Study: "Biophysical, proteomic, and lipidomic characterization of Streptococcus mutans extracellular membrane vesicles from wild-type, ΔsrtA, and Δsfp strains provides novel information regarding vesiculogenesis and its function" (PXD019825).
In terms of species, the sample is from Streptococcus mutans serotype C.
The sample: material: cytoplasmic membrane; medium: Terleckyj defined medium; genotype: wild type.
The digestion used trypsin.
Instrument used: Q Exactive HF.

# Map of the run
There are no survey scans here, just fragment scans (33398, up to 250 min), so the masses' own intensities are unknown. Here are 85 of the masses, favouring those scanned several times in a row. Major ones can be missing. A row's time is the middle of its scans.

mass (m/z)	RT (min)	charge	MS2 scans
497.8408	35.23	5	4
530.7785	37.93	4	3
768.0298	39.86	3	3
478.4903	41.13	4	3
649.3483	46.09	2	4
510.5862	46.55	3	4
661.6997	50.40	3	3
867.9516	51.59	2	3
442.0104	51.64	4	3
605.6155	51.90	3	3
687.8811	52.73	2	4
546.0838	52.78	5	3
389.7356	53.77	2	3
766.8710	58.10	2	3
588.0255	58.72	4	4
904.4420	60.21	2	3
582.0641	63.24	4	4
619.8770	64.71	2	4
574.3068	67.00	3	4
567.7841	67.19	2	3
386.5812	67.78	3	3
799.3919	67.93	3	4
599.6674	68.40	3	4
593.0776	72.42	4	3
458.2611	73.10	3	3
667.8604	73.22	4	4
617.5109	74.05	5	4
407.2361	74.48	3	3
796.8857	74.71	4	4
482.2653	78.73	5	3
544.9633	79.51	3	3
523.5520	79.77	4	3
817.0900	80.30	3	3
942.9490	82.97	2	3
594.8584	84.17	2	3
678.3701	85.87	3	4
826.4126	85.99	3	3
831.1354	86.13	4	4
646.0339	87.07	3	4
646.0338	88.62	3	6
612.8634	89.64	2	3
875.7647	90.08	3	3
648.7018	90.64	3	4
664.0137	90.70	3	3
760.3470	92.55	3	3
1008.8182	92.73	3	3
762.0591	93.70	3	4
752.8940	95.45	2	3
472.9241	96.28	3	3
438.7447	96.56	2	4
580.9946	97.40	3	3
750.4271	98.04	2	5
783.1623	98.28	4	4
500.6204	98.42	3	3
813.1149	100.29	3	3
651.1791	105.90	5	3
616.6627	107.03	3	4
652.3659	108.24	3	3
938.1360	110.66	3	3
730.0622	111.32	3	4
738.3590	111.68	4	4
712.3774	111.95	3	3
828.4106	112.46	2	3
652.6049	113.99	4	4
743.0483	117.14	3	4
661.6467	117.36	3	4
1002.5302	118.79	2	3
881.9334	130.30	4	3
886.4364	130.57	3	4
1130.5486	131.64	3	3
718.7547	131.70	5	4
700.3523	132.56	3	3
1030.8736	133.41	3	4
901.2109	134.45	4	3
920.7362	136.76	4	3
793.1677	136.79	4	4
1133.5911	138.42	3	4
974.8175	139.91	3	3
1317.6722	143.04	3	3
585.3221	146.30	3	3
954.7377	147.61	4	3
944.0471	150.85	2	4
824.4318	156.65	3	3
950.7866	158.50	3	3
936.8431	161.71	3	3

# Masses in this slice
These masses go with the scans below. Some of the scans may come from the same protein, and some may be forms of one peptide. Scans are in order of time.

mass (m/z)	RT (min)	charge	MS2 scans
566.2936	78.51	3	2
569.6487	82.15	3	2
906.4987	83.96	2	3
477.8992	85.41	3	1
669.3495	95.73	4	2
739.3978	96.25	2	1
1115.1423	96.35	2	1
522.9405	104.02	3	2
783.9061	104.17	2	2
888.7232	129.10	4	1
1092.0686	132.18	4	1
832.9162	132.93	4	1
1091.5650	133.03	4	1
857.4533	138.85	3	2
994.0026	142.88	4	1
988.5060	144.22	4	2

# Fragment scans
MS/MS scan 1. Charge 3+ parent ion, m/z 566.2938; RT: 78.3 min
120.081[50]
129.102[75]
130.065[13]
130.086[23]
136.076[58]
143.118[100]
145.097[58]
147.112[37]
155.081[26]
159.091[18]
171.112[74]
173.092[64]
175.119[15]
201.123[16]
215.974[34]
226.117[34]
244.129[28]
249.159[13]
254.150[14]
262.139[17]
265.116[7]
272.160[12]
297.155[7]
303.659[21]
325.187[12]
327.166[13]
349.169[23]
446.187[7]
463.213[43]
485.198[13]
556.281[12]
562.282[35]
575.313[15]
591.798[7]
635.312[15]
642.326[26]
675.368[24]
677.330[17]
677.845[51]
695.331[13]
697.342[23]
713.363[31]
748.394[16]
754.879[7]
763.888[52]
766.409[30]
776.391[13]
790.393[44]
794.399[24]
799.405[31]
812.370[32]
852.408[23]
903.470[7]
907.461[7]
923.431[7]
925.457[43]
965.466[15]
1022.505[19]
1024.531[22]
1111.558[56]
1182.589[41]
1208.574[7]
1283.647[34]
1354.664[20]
Explained peaks:
  147.112 y1 +K
  262.139 y2 +D
  349.169 y3 +S
  463.213 y4 +N
  562.282 y5 +V
  675.368 y6 +I
  812.370 y7 +D(na)
  925.457 y8 +L
  1024.531 y9 +V
  1111.558 y10 +S
  556.281 y10++
  1182.589 y11 +A
  591.798 y11++
  1283.647 y12 +T
  642.326 y12++
  1354.664 y13 +A
  677.845 y13++
  713.363 y14++ +A
  763.888 y15++ +T
  799.405 y16++ +A
  171.112 b2 +VA
  272.160 b3 +T
  1022.505 b11
  129.102 y1-H2O
  130.086 y1-NH3
  244.129 y2-H2O
  446.187 y4-NH3
  754.879 y15-H2O++
  790.393 y16-H2O++
  254.150 b3-H2O
  325.187 b4-H2O
  143.118 a2
  145.097 AT-CO internal
  155.081 AT-H2O internal
  173.092 AT internal
Proposed sequence: VATAATASVLDIVNSDK, carrying a sodium ion in place of a proton (+21.982 Da) at an undetermined site
ID confidence: very likely, 90%
Source protein: Large ribosomal subunit protein uL4 (rplD, A0AAX1K1J5)

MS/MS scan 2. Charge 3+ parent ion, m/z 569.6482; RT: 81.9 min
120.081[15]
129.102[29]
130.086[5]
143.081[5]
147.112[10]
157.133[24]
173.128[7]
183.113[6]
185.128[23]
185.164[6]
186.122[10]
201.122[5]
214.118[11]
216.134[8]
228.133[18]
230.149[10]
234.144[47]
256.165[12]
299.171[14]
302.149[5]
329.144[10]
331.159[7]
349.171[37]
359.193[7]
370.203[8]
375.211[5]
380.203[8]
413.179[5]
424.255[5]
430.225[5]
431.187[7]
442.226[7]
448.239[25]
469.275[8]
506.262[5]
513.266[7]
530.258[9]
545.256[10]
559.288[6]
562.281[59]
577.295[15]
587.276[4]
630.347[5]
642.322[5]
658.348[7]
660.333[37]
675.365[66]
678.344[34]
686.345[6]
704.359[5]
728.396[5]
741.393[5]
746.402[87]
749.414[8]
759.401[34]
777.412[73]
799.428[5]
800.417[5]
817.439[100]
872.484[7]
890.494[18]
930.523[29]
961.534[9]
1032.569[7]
Explained peaks:
  147.112 y1 +K
  234.144 y2 +S
  349.171 y3 +D
  448.239 y4 +V
  562.281 y5 +N
  675.365 y6 +L
  746.402 y7 +A
  817.439 y8 +A
  930.523 y9 +L
  230.149 b2 +TK
  359.193 b3 +E
  506.262 b4 +F
  577.295 b5 +A
  678.344 b6 +T
  777.412 b7 +V
  890.494 b8 +L
  961.534 b9 +A
  1032.569 b10 +A
  630.347 b12++ +LN
  129.102 y1-H2O
  130.086 y1-NH3
  216.134 y2-H2O
  331.159 y3-H2O
  430.225 y4-H2O
  545.256 y5-NH3
  728.396 y7-H2O
  799.428 y8-H2O
  800.417 y8-NH3
  559.288 b5-H2O
  660.333 b6-H2O
  759.401 b7-H2O
  380.203 b7-H2O++
  872.484 b8-H2O
  749.414 a7
  143.081 AA internal
  157.133 LA-CO internal
  173.128 TV-CO internal
  183.113 TV-H2O internal
  185.128 LA internal
  186.122 NV-CO internal
  201.122 TV internal
  214.118 NV internal
  228.133 LN internal
  256.165 LAA internal
  299.171 ALN internal
  329.144 NVD internal
  442.226 LNVD internal
  120.081 immonium F
Proposed sequence: TKEFATVLAALNVDSK
ID confidence: near certain, 99%
Source protein: Large ribosomal subunit protein uL4 (rplD, A0AAX1K1J5)

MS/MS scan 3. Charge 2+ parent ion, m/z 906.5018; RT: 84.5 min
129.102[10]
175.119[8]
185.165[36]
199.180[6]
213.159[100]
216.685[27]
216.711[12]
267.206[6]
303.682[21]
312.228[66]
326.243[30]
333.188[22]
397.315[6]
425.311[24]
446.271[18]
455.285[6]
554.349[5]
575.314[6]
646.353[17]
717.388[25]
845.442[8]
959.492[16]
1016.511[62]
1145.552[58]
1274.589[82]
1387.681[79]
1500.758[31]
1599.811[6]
Explained peaks:
  175.119 y1 +R
  333.188 y3 +SA
  446.271 y4 +L
  575.314 y5 +E
  646.353 y6 +A
  717.388 y7 +A
  845.442 y8 +Q
  959.492 y9 +N
  1016.511 y10 +G
  1145.552 y11 +E
  1274.589 y12 +E
  1387.681 y13 +L
  1500.758 y14 +I
  213.159 b2 +VL
  312.228 b3 +V
  425.311 b4 +I
  185.165 a2
  397.315 a4
  326.243 LVI internal
  455.285 VILE internal
Proposed sequence: VLVILEEGNQAAELSAR
ID confidence: very likely, 90%
Source protein: Large ribosomal subunit protein uL4 (rplD, A0AAX1K1J5)

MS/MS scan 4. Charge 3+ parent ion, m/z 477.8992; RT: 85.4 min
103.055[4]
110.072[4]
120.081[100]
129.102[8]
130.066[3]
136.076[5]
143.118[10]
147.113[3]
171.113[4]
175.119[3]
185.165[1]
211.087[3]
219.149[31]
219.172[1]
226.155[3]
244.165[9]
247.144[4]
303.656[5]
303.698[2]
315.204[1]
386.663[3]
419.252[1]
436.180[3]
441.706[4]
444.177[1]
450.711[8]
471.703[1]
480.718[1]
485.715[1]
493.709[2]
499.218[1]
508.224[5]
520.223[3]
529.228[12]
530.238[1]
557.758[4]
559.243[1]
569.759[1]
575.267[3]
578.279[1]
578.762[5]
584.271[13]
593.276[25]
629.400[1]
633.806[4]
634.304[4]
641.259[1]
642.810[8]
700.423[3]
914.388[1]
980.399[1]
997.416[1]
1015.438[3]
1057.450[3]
Explained peaks:
  147.113 y1 +K
  244.165 y2 +P
  315.204 y3 +A
  450.711 y8++
  1015.438 y9 +D
  508.224 y9++
  557.758 y10++ +V
  593.276 y11++ +A
  642.810 y12++ +V
  247.144 b2 +FV
  129.102 y1-H2O
  226.155 y2-H2O
  441.706 y8-H2O++
  499.218 y9-H2O++
  584.271 y11-H2O++
  633.806 y12-H2O++
  219.149 a2
  143.118 VA-CO internal
  171.113 VA internal
  120.081 immonium F
  634.304 y12-H2O++ isotope
Proposed sequence: FVAVDALSFEAPK, carrying a calcium ion in place of two protons (+37.947 Da) at an undetermined site
ID confidence: very likely, 90%
Source protein: Large ribosomal subunit protein uL4 (rplD, A0AAX1K1J5)

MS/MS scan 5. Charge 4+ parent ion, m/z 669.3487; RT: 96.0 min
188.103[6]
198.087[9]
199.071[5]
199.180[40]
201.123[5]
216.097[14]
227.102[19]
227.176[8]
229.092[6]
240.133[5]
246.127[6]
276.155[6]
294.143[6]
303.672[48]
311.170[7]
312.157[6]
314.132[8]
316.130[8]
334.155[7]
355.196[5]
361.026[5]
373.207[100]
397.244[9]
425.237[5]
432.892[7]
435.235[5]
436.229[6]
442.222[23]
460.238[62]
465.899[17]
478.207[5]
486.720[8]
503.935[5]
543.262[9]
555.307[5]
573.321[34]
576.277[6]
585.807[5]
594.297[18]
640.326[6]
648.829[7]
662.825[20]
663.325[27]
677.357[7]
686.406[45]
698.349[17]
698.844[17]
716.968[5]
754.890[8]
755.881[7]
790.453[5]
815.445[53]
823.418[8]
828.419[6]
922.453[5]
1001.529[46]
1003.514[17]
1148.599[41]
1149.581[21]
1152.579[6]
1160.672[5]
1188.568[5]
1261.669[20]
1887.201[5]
Explained peaks:
  276.155 y2 +EK
  373.207 y3 +P
  460.238 y4 +S
  573.321 y5 +L
  686.406 y6 +L
  815.445 y7 +E
  1001.529 y8 +W
  1148.599 y9 +F
  1261.669 y10 +L
  216.097 b2 +QS
  355.196 y3-H2O
  442.222 y4-H2O
  555.307 y5-H2O
  198.087 b2-H2O
  199.071 b2-NH3
  311.170 b3-H2O
  312.157 b3-NH3
  425.237 b4-NH3
  1188.568 b12-NH3
  594.297 b12-H2O++
  662.825 b13-H2O++
  663.325 b13-NH3++
  698.349 b14-H2O++
  698.844 b14-NH3++
  754.890 b15-H2O++
  828.419 b16-H2O++
  188.103 a2
  199.180 LI-CO internal
  201.123 SL internal
  227.102 PE internal
  227.176 LI internal
  229.092 NN internal
  314.132 SPE internal
  316.130 WE internal
  334.155 FW internal
  436.229 LNHA internal
  576.277 LFWE internal
Proposed sequence: QSLINNGGGHLNHALFWELLSPEK
ID confidence: very likely, 90%
Source protein: Superoxide dismutase [Mn/Fe] (sodA, P09738)

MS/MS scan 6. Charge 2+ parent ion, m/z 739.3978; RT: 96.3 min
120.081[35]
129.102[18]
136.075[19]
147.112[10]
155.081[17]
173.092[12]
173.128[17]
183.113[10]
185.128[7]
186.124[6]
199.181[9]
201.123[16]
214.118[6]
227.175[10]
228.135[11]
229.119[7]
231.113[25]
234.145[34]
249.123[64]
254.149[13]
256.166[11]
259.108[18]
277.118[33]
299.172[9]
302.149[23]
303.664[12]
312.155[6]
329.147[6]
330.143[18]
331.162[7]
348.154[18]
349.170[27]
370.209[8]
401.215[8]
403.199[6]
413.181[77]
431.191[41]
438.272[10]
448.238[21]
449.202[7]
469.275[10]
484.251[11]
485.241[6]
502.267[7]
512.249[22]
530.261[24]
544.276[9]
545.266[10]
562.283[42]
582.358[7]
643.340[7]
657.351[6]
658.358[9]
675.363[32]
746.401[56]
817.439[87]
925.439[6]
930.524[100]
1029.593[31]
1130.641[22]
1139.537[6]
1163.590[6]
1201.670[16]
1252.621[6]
Against scan 2, the neutral mass is about 229.14 Da lighter. Recurring here: that scan's y2, y3, y4, y5, y6, y7, y8 and y9. Shifted by that mass: that scan's b4 to 277.118 (b2 here), b5 to 348.154 (b3 here), b6 to 449.202 (b4 here).
Explained peaks:
  147.112 y1 +K
  234.145 y2 +S
  349.170 y3 +D
  448.238 y4 +V
  562.283 y5 +N
  675.363 y6 +L
  746.401 y7 +A
  817.439 y8 +A
  930.524 y9 +L
  1029.593 y10 +V
  1130.641 y11 +T
  1201.670 y12 +A
  277.118 b2 +EF
  348.154 b3 +A
  449.202 b4 +T
  129.102 y1-H2O
  331.162 y3-H2O
  544.276 y5-H2O
  657.351 y6-H2O
  259.108 b2-H2O
  330.143 b3-H2O
  431.191 b4-H2O
  530.261 b5-H2O
  643.340 b6-H2O
  249.123 a2
  155.081 AT-H2O internal
  173.092 AT internal
  173.128 TV-CO internal
  183.113 TV-H2O internal
  185.128 LA internal
  186.124 NV-CO internal
  201.123 TV internal
  214.118 NV internal
  228.135 LN internal
  256.166 LAA internal
  299.172 ALN internal
  329.147 NVD internal
  370.209 AALN internal
  120.081 immonium F
Proposed sequence: EFATVLAALNVDSK
ID confidence: near certain, 99%
Source protein: Large ribosomal subunit protein uL4 (rplD, A0AAX1K1J5)

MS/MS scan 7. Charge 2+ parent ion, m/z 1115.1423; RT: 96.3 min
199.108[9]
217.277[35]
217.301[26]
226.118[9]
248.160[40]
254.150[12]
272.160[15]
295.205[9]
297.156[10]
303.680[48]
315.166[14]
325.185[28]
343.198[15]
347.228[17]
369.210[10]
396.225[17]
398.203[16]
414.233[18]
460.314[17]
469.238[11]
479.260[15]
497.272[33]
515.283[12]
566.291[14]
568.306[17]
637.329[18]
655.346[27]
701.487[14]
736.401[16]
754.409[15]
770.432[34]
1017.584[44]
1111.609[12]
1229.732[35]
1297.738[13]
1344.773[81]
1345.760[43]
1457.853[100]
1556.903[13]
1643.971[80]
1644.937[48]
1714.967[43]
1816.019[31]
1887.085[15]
Compared with scan 1, the neutral mass is about 532.41 Da heavier. Recurring here: that scan's b3. Moved by the same mass: that scan's y7 to 1344.773 (y12 here), y8 to 1457.853 (y13 here), y10 to 1643.971 (y15 here), y11 to 1714.967 (y16 here), y12 to 1816.019 (y17 here).
Explained peaks:
  248.160 y2 +TK
  347.228 y3 +V
  460.314 y4 +L
  701.487 y6 +KL
  1017.584 y9 +NSD
  1229.732 y11 +IV
  1344.773 y12 +D
  1457.853 y13 +L
  1556.903 y14 +V
  1643.971 y15 +S
  1714.967 y16 +A
  1816.019 y17 +T
  1887.085 y18 +A
  272.160 b3 +VAT
  343.198 b4 +A
  414.233 b5 +A
  515.283 b6 +T
  254.150 b3-H2O
  325.185 b4-H2O
  396.225 b5-H2O
  497.272 b6-H2O
  568.306 b7-H2O
  655.346 b8-H2O
  754.409 b9-H2O
  315.166 ATAA internal
Proposed sequence: VATAATASVLDIVNSDKLLVTK
ID confidence: near certain, 99%
Source protein: Large ribosomal subunit protein uL4 (rplD, A0AAX1K1J5)

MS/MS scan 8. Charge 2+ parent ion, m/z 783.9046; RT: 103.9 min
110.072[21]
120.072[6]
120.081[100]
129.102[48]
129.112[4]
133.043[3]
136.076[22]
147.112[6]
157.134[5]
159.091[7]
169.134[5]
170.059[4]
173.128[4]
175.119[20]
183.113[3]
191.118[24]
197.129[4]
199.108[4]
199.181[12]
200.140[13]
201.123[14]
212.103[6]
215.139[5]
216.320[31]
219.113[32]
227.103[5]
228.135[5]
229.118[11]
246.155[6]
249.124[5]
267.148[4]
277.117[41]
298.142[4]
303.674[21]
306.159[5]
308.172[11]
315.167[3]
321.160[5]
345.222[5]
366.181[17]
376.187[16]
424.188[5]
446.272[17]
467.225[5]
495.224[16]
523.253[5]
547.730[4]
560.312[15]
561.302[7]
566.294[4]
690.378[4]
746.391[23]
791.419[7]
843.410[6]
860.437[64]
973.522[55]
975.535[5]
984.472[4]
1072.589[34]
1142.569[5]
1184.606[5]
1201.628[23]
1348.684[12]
Explained peaks:
  175.119 y1 +R
  246.155 y2 +A
  345.222 y3 +V
  446.272 y4 +T
  560.312 y5 +N
  746.391 y6 +W
  860.437 y7 +N
  973.522 y8 +I
  1072.589 y9 +V
  1201.628 y10 +E
  1348.684 y11 +F
  219.113 b2 +AF
  366.181 b3 +F
  495.224 b4 +E
  843.410 y7-NH3
  1184.606 y10-NH3
  191.118 a2
  467.225 a4
  173.128 TV-CO internal
  183.113 TV-H2O internal
  200.140 IN-CO internal
  201.123 TV internal
  228.135 IN internal
  229.118 EV internal
  249.124 FE-CO internal
  277.117 FE internal
  315.167 NTV internal
  376.187 FEV internal
  424.188 FFE internal
  523.253 FFEV internal
  120.081 immonium F
  129.112 immonium R
  159.091 immonium W
Proposed sequence: AFFEVINWNTVAR
ID confidence: near certain, 99%
Source protein: Superoxide dismutase [Mn/Fe] (sodA, P09738)

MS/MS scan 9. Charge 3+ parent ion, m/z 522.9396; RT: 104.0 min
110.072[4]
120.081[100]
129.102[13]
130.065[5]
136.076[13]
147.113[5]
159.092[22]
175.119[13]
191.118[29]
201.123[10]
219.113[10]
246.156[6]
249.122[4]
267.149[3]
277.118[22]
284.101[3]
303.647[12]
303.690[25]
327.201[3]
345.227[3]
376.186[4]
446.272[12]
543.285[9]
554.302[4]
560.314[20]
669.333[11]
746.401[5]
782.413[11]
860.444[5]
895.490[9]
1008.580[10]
The same neutral mass as scan 8, in a different charge state and at about the same time. Shared peaks include scan 8's b2, y1, y2, y3, y4, y5, y6 and y7.
Explained peaks:
  175.119 y1 +R
  246.156 y2 +A
  345.227 y3 +V
  446.272 y4 +T
  560.314 y5 +N
  746.401 y6 +W
  860.444 y7 +N
  219.113 b2 +AF
  543.285 y5-NH3
  191.118 a2
  201.123 TV internal
  249.122 FE-CO internal
  277.118 FE internal
  327.201 VIN internal
  376.186 FEV internal
  120.081 immonium F
  159.092 immonium W
Proposed sequence: AFFEVINWNTVAR
ID confidence: near certain, 99%
Source protein: Superoxide dismutase [Mn/Fe] (sodA, P09738)

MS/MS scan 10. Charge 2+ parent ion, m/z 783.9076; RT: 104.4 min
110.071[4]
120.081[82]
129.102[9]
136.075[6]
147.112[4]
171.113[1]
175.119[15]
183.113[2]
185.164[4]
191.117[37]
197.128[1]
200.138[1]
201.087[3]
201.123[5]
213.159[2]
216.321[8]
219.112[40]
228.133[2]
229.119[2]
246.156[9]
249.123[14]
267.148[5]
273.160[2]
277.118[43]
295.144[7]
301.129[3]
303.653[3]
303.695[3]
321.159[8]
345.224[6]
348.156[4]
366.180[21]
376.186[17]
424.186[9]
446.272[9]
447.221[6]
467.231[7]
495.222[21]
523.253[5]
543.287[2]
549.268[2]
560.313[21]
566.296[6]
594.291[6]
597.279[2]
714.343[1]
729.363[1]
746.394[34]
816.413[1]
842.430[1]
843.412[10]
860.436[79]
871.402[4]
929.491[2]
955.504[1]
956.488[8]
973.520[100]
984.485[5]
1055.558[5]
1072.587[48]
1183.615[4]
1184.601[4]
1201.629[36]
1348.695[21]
The same neutral mass as scan 9, in a different charge state and at about the same time. Recurring here: scan 9's b2, y1, y2, y3, y4, y5, y6 and y7.
Explained peaks:
  175.119 y1 +R
  246.156 y2 +A
  345.224 y3 +V
  446.272 y4 +T
  560.313 y5 +N
  746.394 y6 +W
  860.436 y7 +N
  973.520 y8 +I
  1072.587 y9 +V
  1201.629 y10 +E
  1348.695 y11 +F
  219.112 b2 +AF
  366.180 b3 +F
  495.222 b4 +E
  594.291 b5 +V
  543.287 y5-NH3
  729.363 y6-NH3
  842.430 y7-H2O
  843.412 y7-NH3
  955.504 y8-H2O
  956.488 y8-NH3
  1055.558 y9-NH3
  1183.615 y10-H2O
  1184.601 y10-NH3
  191.117 a2
  467.231 a4
  566.296 a5
  171.113 VA internal
  183.113 TV-H2O internal
  185.164 VI-CO internal
  200.138 IN-CO internal
  201.123 TV internal
  213.159 VI internal
  228.133 IN internal
  229.119 EV internal
  249.123 FE-CO internal
  267.148 FF-CO internal
  277.118 FE internal
  295.144 FF internal
  301.129 NW internal
  376.186 FEV internal
  424.186 FFE internal
  523.253 FFEV internal
  120.081 immonium F
Proposed sequence: AFFEVINWNTVAR
ID confidence: near certain, 99%
Source protein: Superoxide dismutase [Mn/Fe] (sodA, P09738)

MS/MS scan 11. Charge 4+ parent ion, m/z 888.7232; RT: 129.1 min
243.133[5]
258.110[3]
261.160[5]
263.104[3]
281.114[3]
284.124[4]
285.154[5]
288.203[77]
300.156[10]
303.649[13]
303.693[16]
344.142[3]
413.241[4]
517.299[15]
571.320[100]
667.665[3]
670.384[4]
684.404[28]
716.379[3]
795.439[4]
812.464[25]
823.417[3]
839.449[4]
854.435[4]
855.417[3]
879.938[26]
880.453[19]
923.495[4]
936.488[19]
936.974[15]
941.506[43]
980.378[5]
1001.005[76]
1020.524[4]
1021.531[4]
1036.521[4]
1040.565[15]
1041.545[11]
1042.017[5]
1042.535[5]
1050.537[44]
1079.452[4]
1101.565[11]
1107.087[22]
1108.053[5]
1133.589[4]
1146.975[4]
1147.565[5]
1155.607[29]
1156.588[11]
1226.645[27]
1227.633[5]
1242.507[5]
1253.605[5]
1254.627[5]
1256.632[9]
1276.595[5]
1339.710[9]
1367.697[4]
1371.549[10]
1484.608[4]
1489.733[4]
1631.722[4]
Explained peaks:
  288.203 y2 +IR
  571.320 y5 +PAD
  684.404 y6 +I
  812.464 y7 +Q
  941.506 y8 +E
  1040.565 y9 +V
  1155.607 y10 +D
  1226.645 y11 +A
  1339.710 y12 +L
  285.154 b3 +VAN
  854.435 b9
  879.938 b17++
  936.488 b18++ +L
  1001.005 b19++ +E
  667.665 b19+++
  1050.537 b20++ +V
  1107.087 b21++ +L
  1256.632 b24++ +LAD
  795.439 y7-NH3
  923.495 y8-H2O
  1101.565 b11-H2O
  1041.545 b20-H2O++
  1042.017 b20-NH3++
  243.133 LE internal
  258.110 EQ internal
  284.124 PAD internal
  300.156 EIG internal
  344.142 DVE internal
  413.241 LLAD internal
Proposed sequence: VANANAALEKHPEIGENLEVLLADVEQIPADIR
ID confidence: very likely, 90%
Source protein: Superoxide dismutase [Mn/Fe] (sodA, P09738)

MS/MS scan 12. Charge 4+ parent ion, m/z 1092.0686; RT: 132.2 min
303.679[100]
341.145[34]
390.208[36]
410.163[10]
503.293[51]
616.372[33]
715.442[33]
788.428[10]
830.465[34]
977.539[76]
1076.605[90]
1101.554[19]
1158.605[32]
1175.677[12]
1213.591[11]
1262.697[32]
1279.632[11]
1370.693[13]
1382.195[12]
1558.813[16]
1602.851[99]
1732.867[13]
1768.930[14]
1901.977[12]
Explained peaks:
  390.208 y3 +SQR
  503.293 y4 +I
  616.372 y5 +I
  715.442 y6 +V
  830.465 y7 +D
  977.539 y8 +F
  1076.605 y9 +V
  1175.677 y10 +V
  1262.697 y11 +S
  1602.851 y14 +PNE
  788.428 b7
  1901.977 b18
  1101.554 b21++ +NDA
  341.145 EPN internal
Proposed sequence: ANVKLFDQTGKEAGEVTLNDAIFGIEPNESVVFDVIISQR with an M+2 precursor
ID confidence: very likely, 85%
Source protein: Large ribosomal subunit protein uL4 (rplD, A0AAX1K1J5)

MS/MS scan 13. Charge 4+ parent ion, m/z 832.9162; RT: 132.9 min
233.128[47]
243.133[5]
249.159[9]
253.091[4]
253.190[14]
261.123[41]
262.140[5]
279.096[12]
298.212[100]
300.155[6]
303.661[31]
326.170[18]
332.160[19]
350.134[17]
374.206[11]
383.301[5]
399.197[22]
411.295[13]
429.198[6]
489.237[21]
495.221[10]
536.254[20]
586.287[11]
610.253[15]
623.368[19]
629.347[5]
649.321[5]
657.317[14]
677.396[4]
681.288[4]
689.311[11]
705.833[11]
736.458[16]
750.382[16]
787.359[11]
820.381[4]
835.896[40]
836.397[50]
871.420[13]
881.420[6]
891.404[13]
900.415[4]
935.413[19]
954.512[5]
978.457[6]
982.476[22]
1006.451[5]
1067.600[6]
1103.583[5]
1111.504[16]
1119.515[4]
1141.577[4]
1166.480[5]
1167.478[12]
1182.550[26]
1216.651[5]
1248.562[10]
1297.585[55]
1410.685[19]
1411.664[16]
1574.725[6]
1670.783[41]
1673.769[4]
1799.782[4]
Explained peaks:
  262.140 y2 +DK
  399.197 y3 +H
  536.254 y4 +H
  750.382 y6 +TL
  881.420 y7 +M
  982.476 y8 +T
  1111.504 y9 +E
  1182.550 y10 +A
  1297.585 y11 +D
  1410.685 y12 +I
  705.833 y12++
  787.359 y13++ +Y
  1670.783 y14 +P
  835.896 y14++
  900.415 y15++ +E
  1248.562 y21++
  298.212 b3 +AIL
  411.295 b4 +L
  623.368 b6 +PD
  736.458 b7 +L
  1067.600 b10 +PYA
  891.404 y15-H2O++
  383.301 a4
  233.128 PY-CO internal
  243.133 LE internal
  253.091 HD internal
  261.123 PY internal
  279.096 YD internal
  300.155 DAL internal
  326.170 LPD internal
  332.160 PYA internal
  350.134 AYD internal
  374.206 LPY internal
  429.198 DALE internal
  495.221 PYAY internal
  586.287 PDLPY internal
  657.317 PDLPYA internal
  681.288 PYAYDA internal
  689.311 PYIDAE internal
  836.397 y14++ isotope
Proposed sequence: AILLPDLPYAYDALEPYIDAETMTLHHDK
ID confidence: near certain, 99%
Source protein: Superoxide dismutase [Mn/Fe] (sodA, P09738)

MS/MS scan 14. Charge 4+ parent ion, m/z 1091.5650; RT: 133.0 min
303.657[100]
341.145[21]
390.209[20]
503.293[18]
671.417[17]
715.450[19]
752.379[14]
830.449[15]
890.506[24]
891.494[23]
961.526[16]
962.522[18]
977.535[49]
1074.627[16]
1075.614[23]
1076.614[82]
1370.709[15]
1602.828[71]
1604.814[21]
Explained peaks:
  390.209 y3 +SQR
  503.293 y4 +I
  715.450 y6 +VI
  977.535 y8 +FD
  1076.614 y9 +V
  1602.828 y14
  341.145 EPN internal
Proposed sequence: ANVKLFDQTGKEAGEVTLNDAIFGIEPNESVVFDVIISQR
ID confidence: toss-up, 60%
Source protein: Large ribosomal subunit protein uL4 (rplD, A0AAX1K1J5), if the peptide is right

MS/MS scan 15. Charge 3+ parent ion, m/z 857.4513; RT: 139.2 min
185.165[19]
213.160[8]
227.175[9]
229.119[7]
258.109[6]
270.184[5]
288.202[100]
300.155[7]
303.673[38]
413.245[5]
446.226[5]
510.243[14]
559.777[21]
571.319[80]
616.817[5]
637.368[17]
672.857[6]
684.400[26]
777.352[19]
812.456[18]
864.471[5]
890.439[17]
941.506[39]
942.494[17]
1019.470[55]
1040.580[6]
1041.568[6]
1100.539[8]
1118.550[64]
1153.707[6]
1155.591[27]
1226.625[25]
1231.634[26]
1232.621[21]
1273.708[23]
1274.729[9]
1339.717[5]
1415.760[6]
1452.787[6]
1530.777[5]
Compared with scan 11, the neutral mass is about 981.53 Da lighter. The peaks in common include that scan's y5, y6, y7, y8, y9, y10, y11 and y12. Shifted by that mass, divided by the ion's charge: scan 11's b19++ to 510.243 (b9++ here), b20++ to 559.777 (b10++ here).
Explained peaks:
  288.202 y2 +IR
  571.319 y5 +PAD
  684.400 y6 +I
  812.456 y7 +Q
  941.506 y8 +E
  1040.580 y9 +V
  1155.591 y10 +D
  1226.625 y11 +A
  1339.717 y12 +L
  1452.787 y13 +L
  777.352 b7
  890.439 b8 +L
  1019.470 b9 +E
  510.243 b9++
  1118.550 b10 +V
  559.777 b10++
  1231.634 b11 +L
  672.857 b12++ +L
  1415.760 b13 +A
  1530.777 b14 +D
  229.119 y4-NH3++
  1100.539 b10-H2O
  185.165 VL-CO internal
  213.160 VL internal
  227.175 LL internal
  258.109 EQ internal
  300.155 EIG internal
Proposed sequence: HPEIGENLEVLLADVEQIPADIR
ID confidence: near certain, 99%
Source protein: Superoxide dismutase [Mn/Fe] (sodA, P09738)

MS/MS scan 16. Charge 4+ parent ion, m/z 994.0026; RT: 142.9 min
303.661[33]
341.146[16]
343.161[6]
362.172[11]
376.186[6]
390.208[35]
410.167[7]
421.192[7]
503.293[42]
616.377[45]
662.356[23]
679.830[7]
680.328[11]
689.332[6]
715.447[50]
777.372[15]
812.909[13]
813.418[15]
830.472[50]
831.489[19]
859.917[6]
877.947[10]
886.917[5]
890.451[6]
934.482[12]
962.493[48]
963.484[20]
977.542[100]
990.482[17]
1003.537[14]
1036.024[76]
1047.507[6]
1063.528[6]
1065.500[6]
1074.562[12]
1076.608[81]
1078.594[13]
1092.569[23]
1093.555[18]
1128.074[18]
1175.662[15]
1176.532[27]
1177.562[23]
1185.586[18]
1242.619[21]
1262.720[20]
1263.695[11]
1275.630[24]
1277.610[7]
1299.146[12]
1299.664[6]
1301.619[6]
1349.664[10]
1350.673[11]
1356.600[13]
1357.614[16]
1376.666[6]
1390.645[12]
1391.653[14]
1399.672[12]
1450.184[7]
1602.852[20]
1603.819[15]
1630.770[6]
Explained peaks:
  390.208 y3 +SQR
  503.293 y4 +I
  616.377 y5 +I
  715.447 y6 +V
  830.472 y7 +D
  977.542 y8 +F
  1076.608 y9 +V
  1175.662 y10 +V
  1262.720 y11 +S
  1602.852 y14 +PNE
  962.493 y17++ +GIE(na)
  1036.024 y18++ +F
  1092.569 y19++ +I
  1128.074 y20++ +A
  1185.586 y21++ +D
  1242.619 y22++ +N
  1299.146 y23++ +L
  1349.664 y24++ +T
  376.186 b3 +LFD
  990.482 b9
  1047.507 b10 +G
  1176.532 b11 +E
  1275.630 b12 +V
  1376.666 b13 +T
  1603.819 b15 +LN
  859.917 b16++ +D
  1399.672 b26++
  679.830 b13-H2O++
  680.328 b13-NH3++
  886.917 b17-NH3++
  1177.562 b22-NH3++
  1390.645 b26-H2O++
  341.146 PNE internal
  343.161 LND internal
  362.172 VFD internal
Proposed sequence: LFDQTGKEAGEVTLNDAIFGIEPNESVVFDVIISQR + a sodium ion in place of a proton (+21.982 Da) (site open)
ID confidence: very likely, 90%
Source protein: Large ribosomal subunit protein uL4 (rplD, A0AAX1K1J5)

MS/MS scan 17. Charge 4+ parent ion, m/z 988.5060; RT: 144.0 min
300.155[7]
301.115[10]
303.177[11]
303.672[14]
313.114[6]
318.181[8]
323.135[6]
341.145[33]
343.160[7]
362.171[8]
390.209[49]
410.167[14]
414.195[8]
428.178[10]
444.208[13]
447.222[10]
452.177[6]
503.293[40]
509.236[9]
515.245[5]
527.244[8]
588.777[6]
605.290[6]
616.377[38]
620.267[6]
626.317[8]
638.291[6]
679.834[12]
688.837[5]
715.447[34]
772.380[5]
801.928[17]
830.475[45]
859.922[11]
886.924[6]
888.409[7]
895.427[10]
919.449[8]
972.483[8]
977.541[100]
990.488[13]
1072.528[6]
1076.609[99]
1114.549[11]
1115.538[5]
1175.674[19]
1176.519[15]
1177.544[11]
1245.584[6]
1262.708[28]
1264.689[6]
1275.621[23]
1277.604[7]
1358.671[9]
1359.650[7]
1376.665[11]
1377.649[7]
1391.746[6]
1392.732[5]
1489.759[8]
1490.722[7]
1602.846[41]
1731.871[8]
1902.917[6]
Compared with scan 16, this peptide measures about 21.99 Da lighter. Shared peaks include scan 16's y5, y6, y7, y8, y9, y10, y11 and y14.
Explained peaks:
  303.177 y2 +QR
  390.209 y3 +S
  503.293 y4 +I
  616.377 y5 +I
  715.447 y6 +V
  830.475 y7 +D
  977.541 y8 +F
  1076.609 y9 +V
  1175.674 y10 +V
  1262.708 y11 +S
  1391.746 y12 +E
  1602.846 y14 +PN
  801.928 y14++
  1731.871 y15 +E
  605.290 b5
  919.449 b8 +GKE
  990.488 b9 +A
  588.777 b11++ +GE
  1275.621 b12 +V
  1376.665 b13 +T
  688.837 b13++
  1489.759 b14 +L
  859.922 b16++ +ND
  895.427 b17++ +A
  972.483 b9-H2O
  1358.671 b13-H2O
  1359.650 b13-NH3
  679.834 b13-H2O++
  886.924 b17-NH3++
  300.155 DAI internal
  301.115 NDA internal
  318.181 IFG internal
  323.135 EPN-H2O internal
  341.145 EPN internal
  343.160 LND internal
  362.171 VFD internal
  414.195 LNDA internal
  428.178 PNES internal
  444.208 TLND internal
  447.222 DAIF internal
  527.244 PNESV internal
  626.317 PNESVV internal
Proposed sequence: LFDQTGKEAGEVTLNDAIFGIEPNESVVFDVIISQR
ID confidence: near certain, 99%
Source protein: Large ribosomal subunit protein uL4 (rplD, A0AAX1K1J5)

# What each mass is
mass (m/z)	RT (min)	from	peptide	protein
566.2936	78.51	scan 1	VATAATASVLDIVNSDK + a sodium ion in place of a proton (+21.982 Da) (site open)	rplD
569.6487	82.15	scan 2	TKEFATVLAALNVDSK	rplD
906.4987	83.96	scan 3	VLVILEEGNQAAELSAR	rplD
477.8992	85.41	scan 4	FVAVDALSFEAPK + a calcium ion in place of two protons (+37.947 Da) (site open)	rplD
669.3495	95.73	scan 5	QSLINNGGGHLNHALFWELLSPEK	sodA
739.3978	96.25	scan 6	EFATVLAALNVDSK	rplD
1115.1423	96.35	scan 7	VATAATASVLDIVNSDKLLVTK	rplD
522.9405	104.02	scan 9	AFFEVINWNTVAR	sodA
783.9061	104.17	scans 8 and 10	AFFEVINWNTVAR	sodA
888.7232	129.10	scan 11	VANANAALEKHPEIGENLEVLLADVEQIPADIR	sodA
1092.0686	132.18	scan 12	ANVKLFDQTGKEAGEVTLNDAIFGIEPNESVVFDVIISQR with an M+2 precursor	rplD
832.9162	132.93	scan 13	AILLPDLPYAYDALEPYIDAETMTLHHDK	sodA
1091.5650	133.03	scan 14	ANVKLFDQTGKEAGEVTLNDAIFGIEPNESVVFDVIISQR (uncertain)	rplD, if the peptide is right
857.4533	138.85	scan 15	HPEIGENLEVLLADVEQIPADIR	sodA
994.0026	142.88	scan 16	LFDQTGKEAGEVTLNDAIFGIEPNESVVFDVIISQR and a sodium ion in place of a proton (+21.982 Da), position not fixed by the fragments	rplD
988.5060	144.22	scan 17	LFDQTGKEAGEVTLNDAIFGIEPNESVVFDVIISQR	rplD

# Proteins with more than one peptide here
- Scans 1, 2, 3, 4, 6, 7, 12, 16 and 17: 8 peptides of Large ribosomal subunit protein uL4 (rplD, A0AAX1K1J5). These scans cover residues 2-41, 123-168 and 175-196 of its 207 residues. Scan 14 may belong here too.
- Scans 5, 8, 9, 10, 11, 13 and 15: 5 peptides of Superoxide dismutase [Mn/Fe] (sodA, P09738). These scans cover residues 2-30, 36-92 and 183-195 of its 203 residues.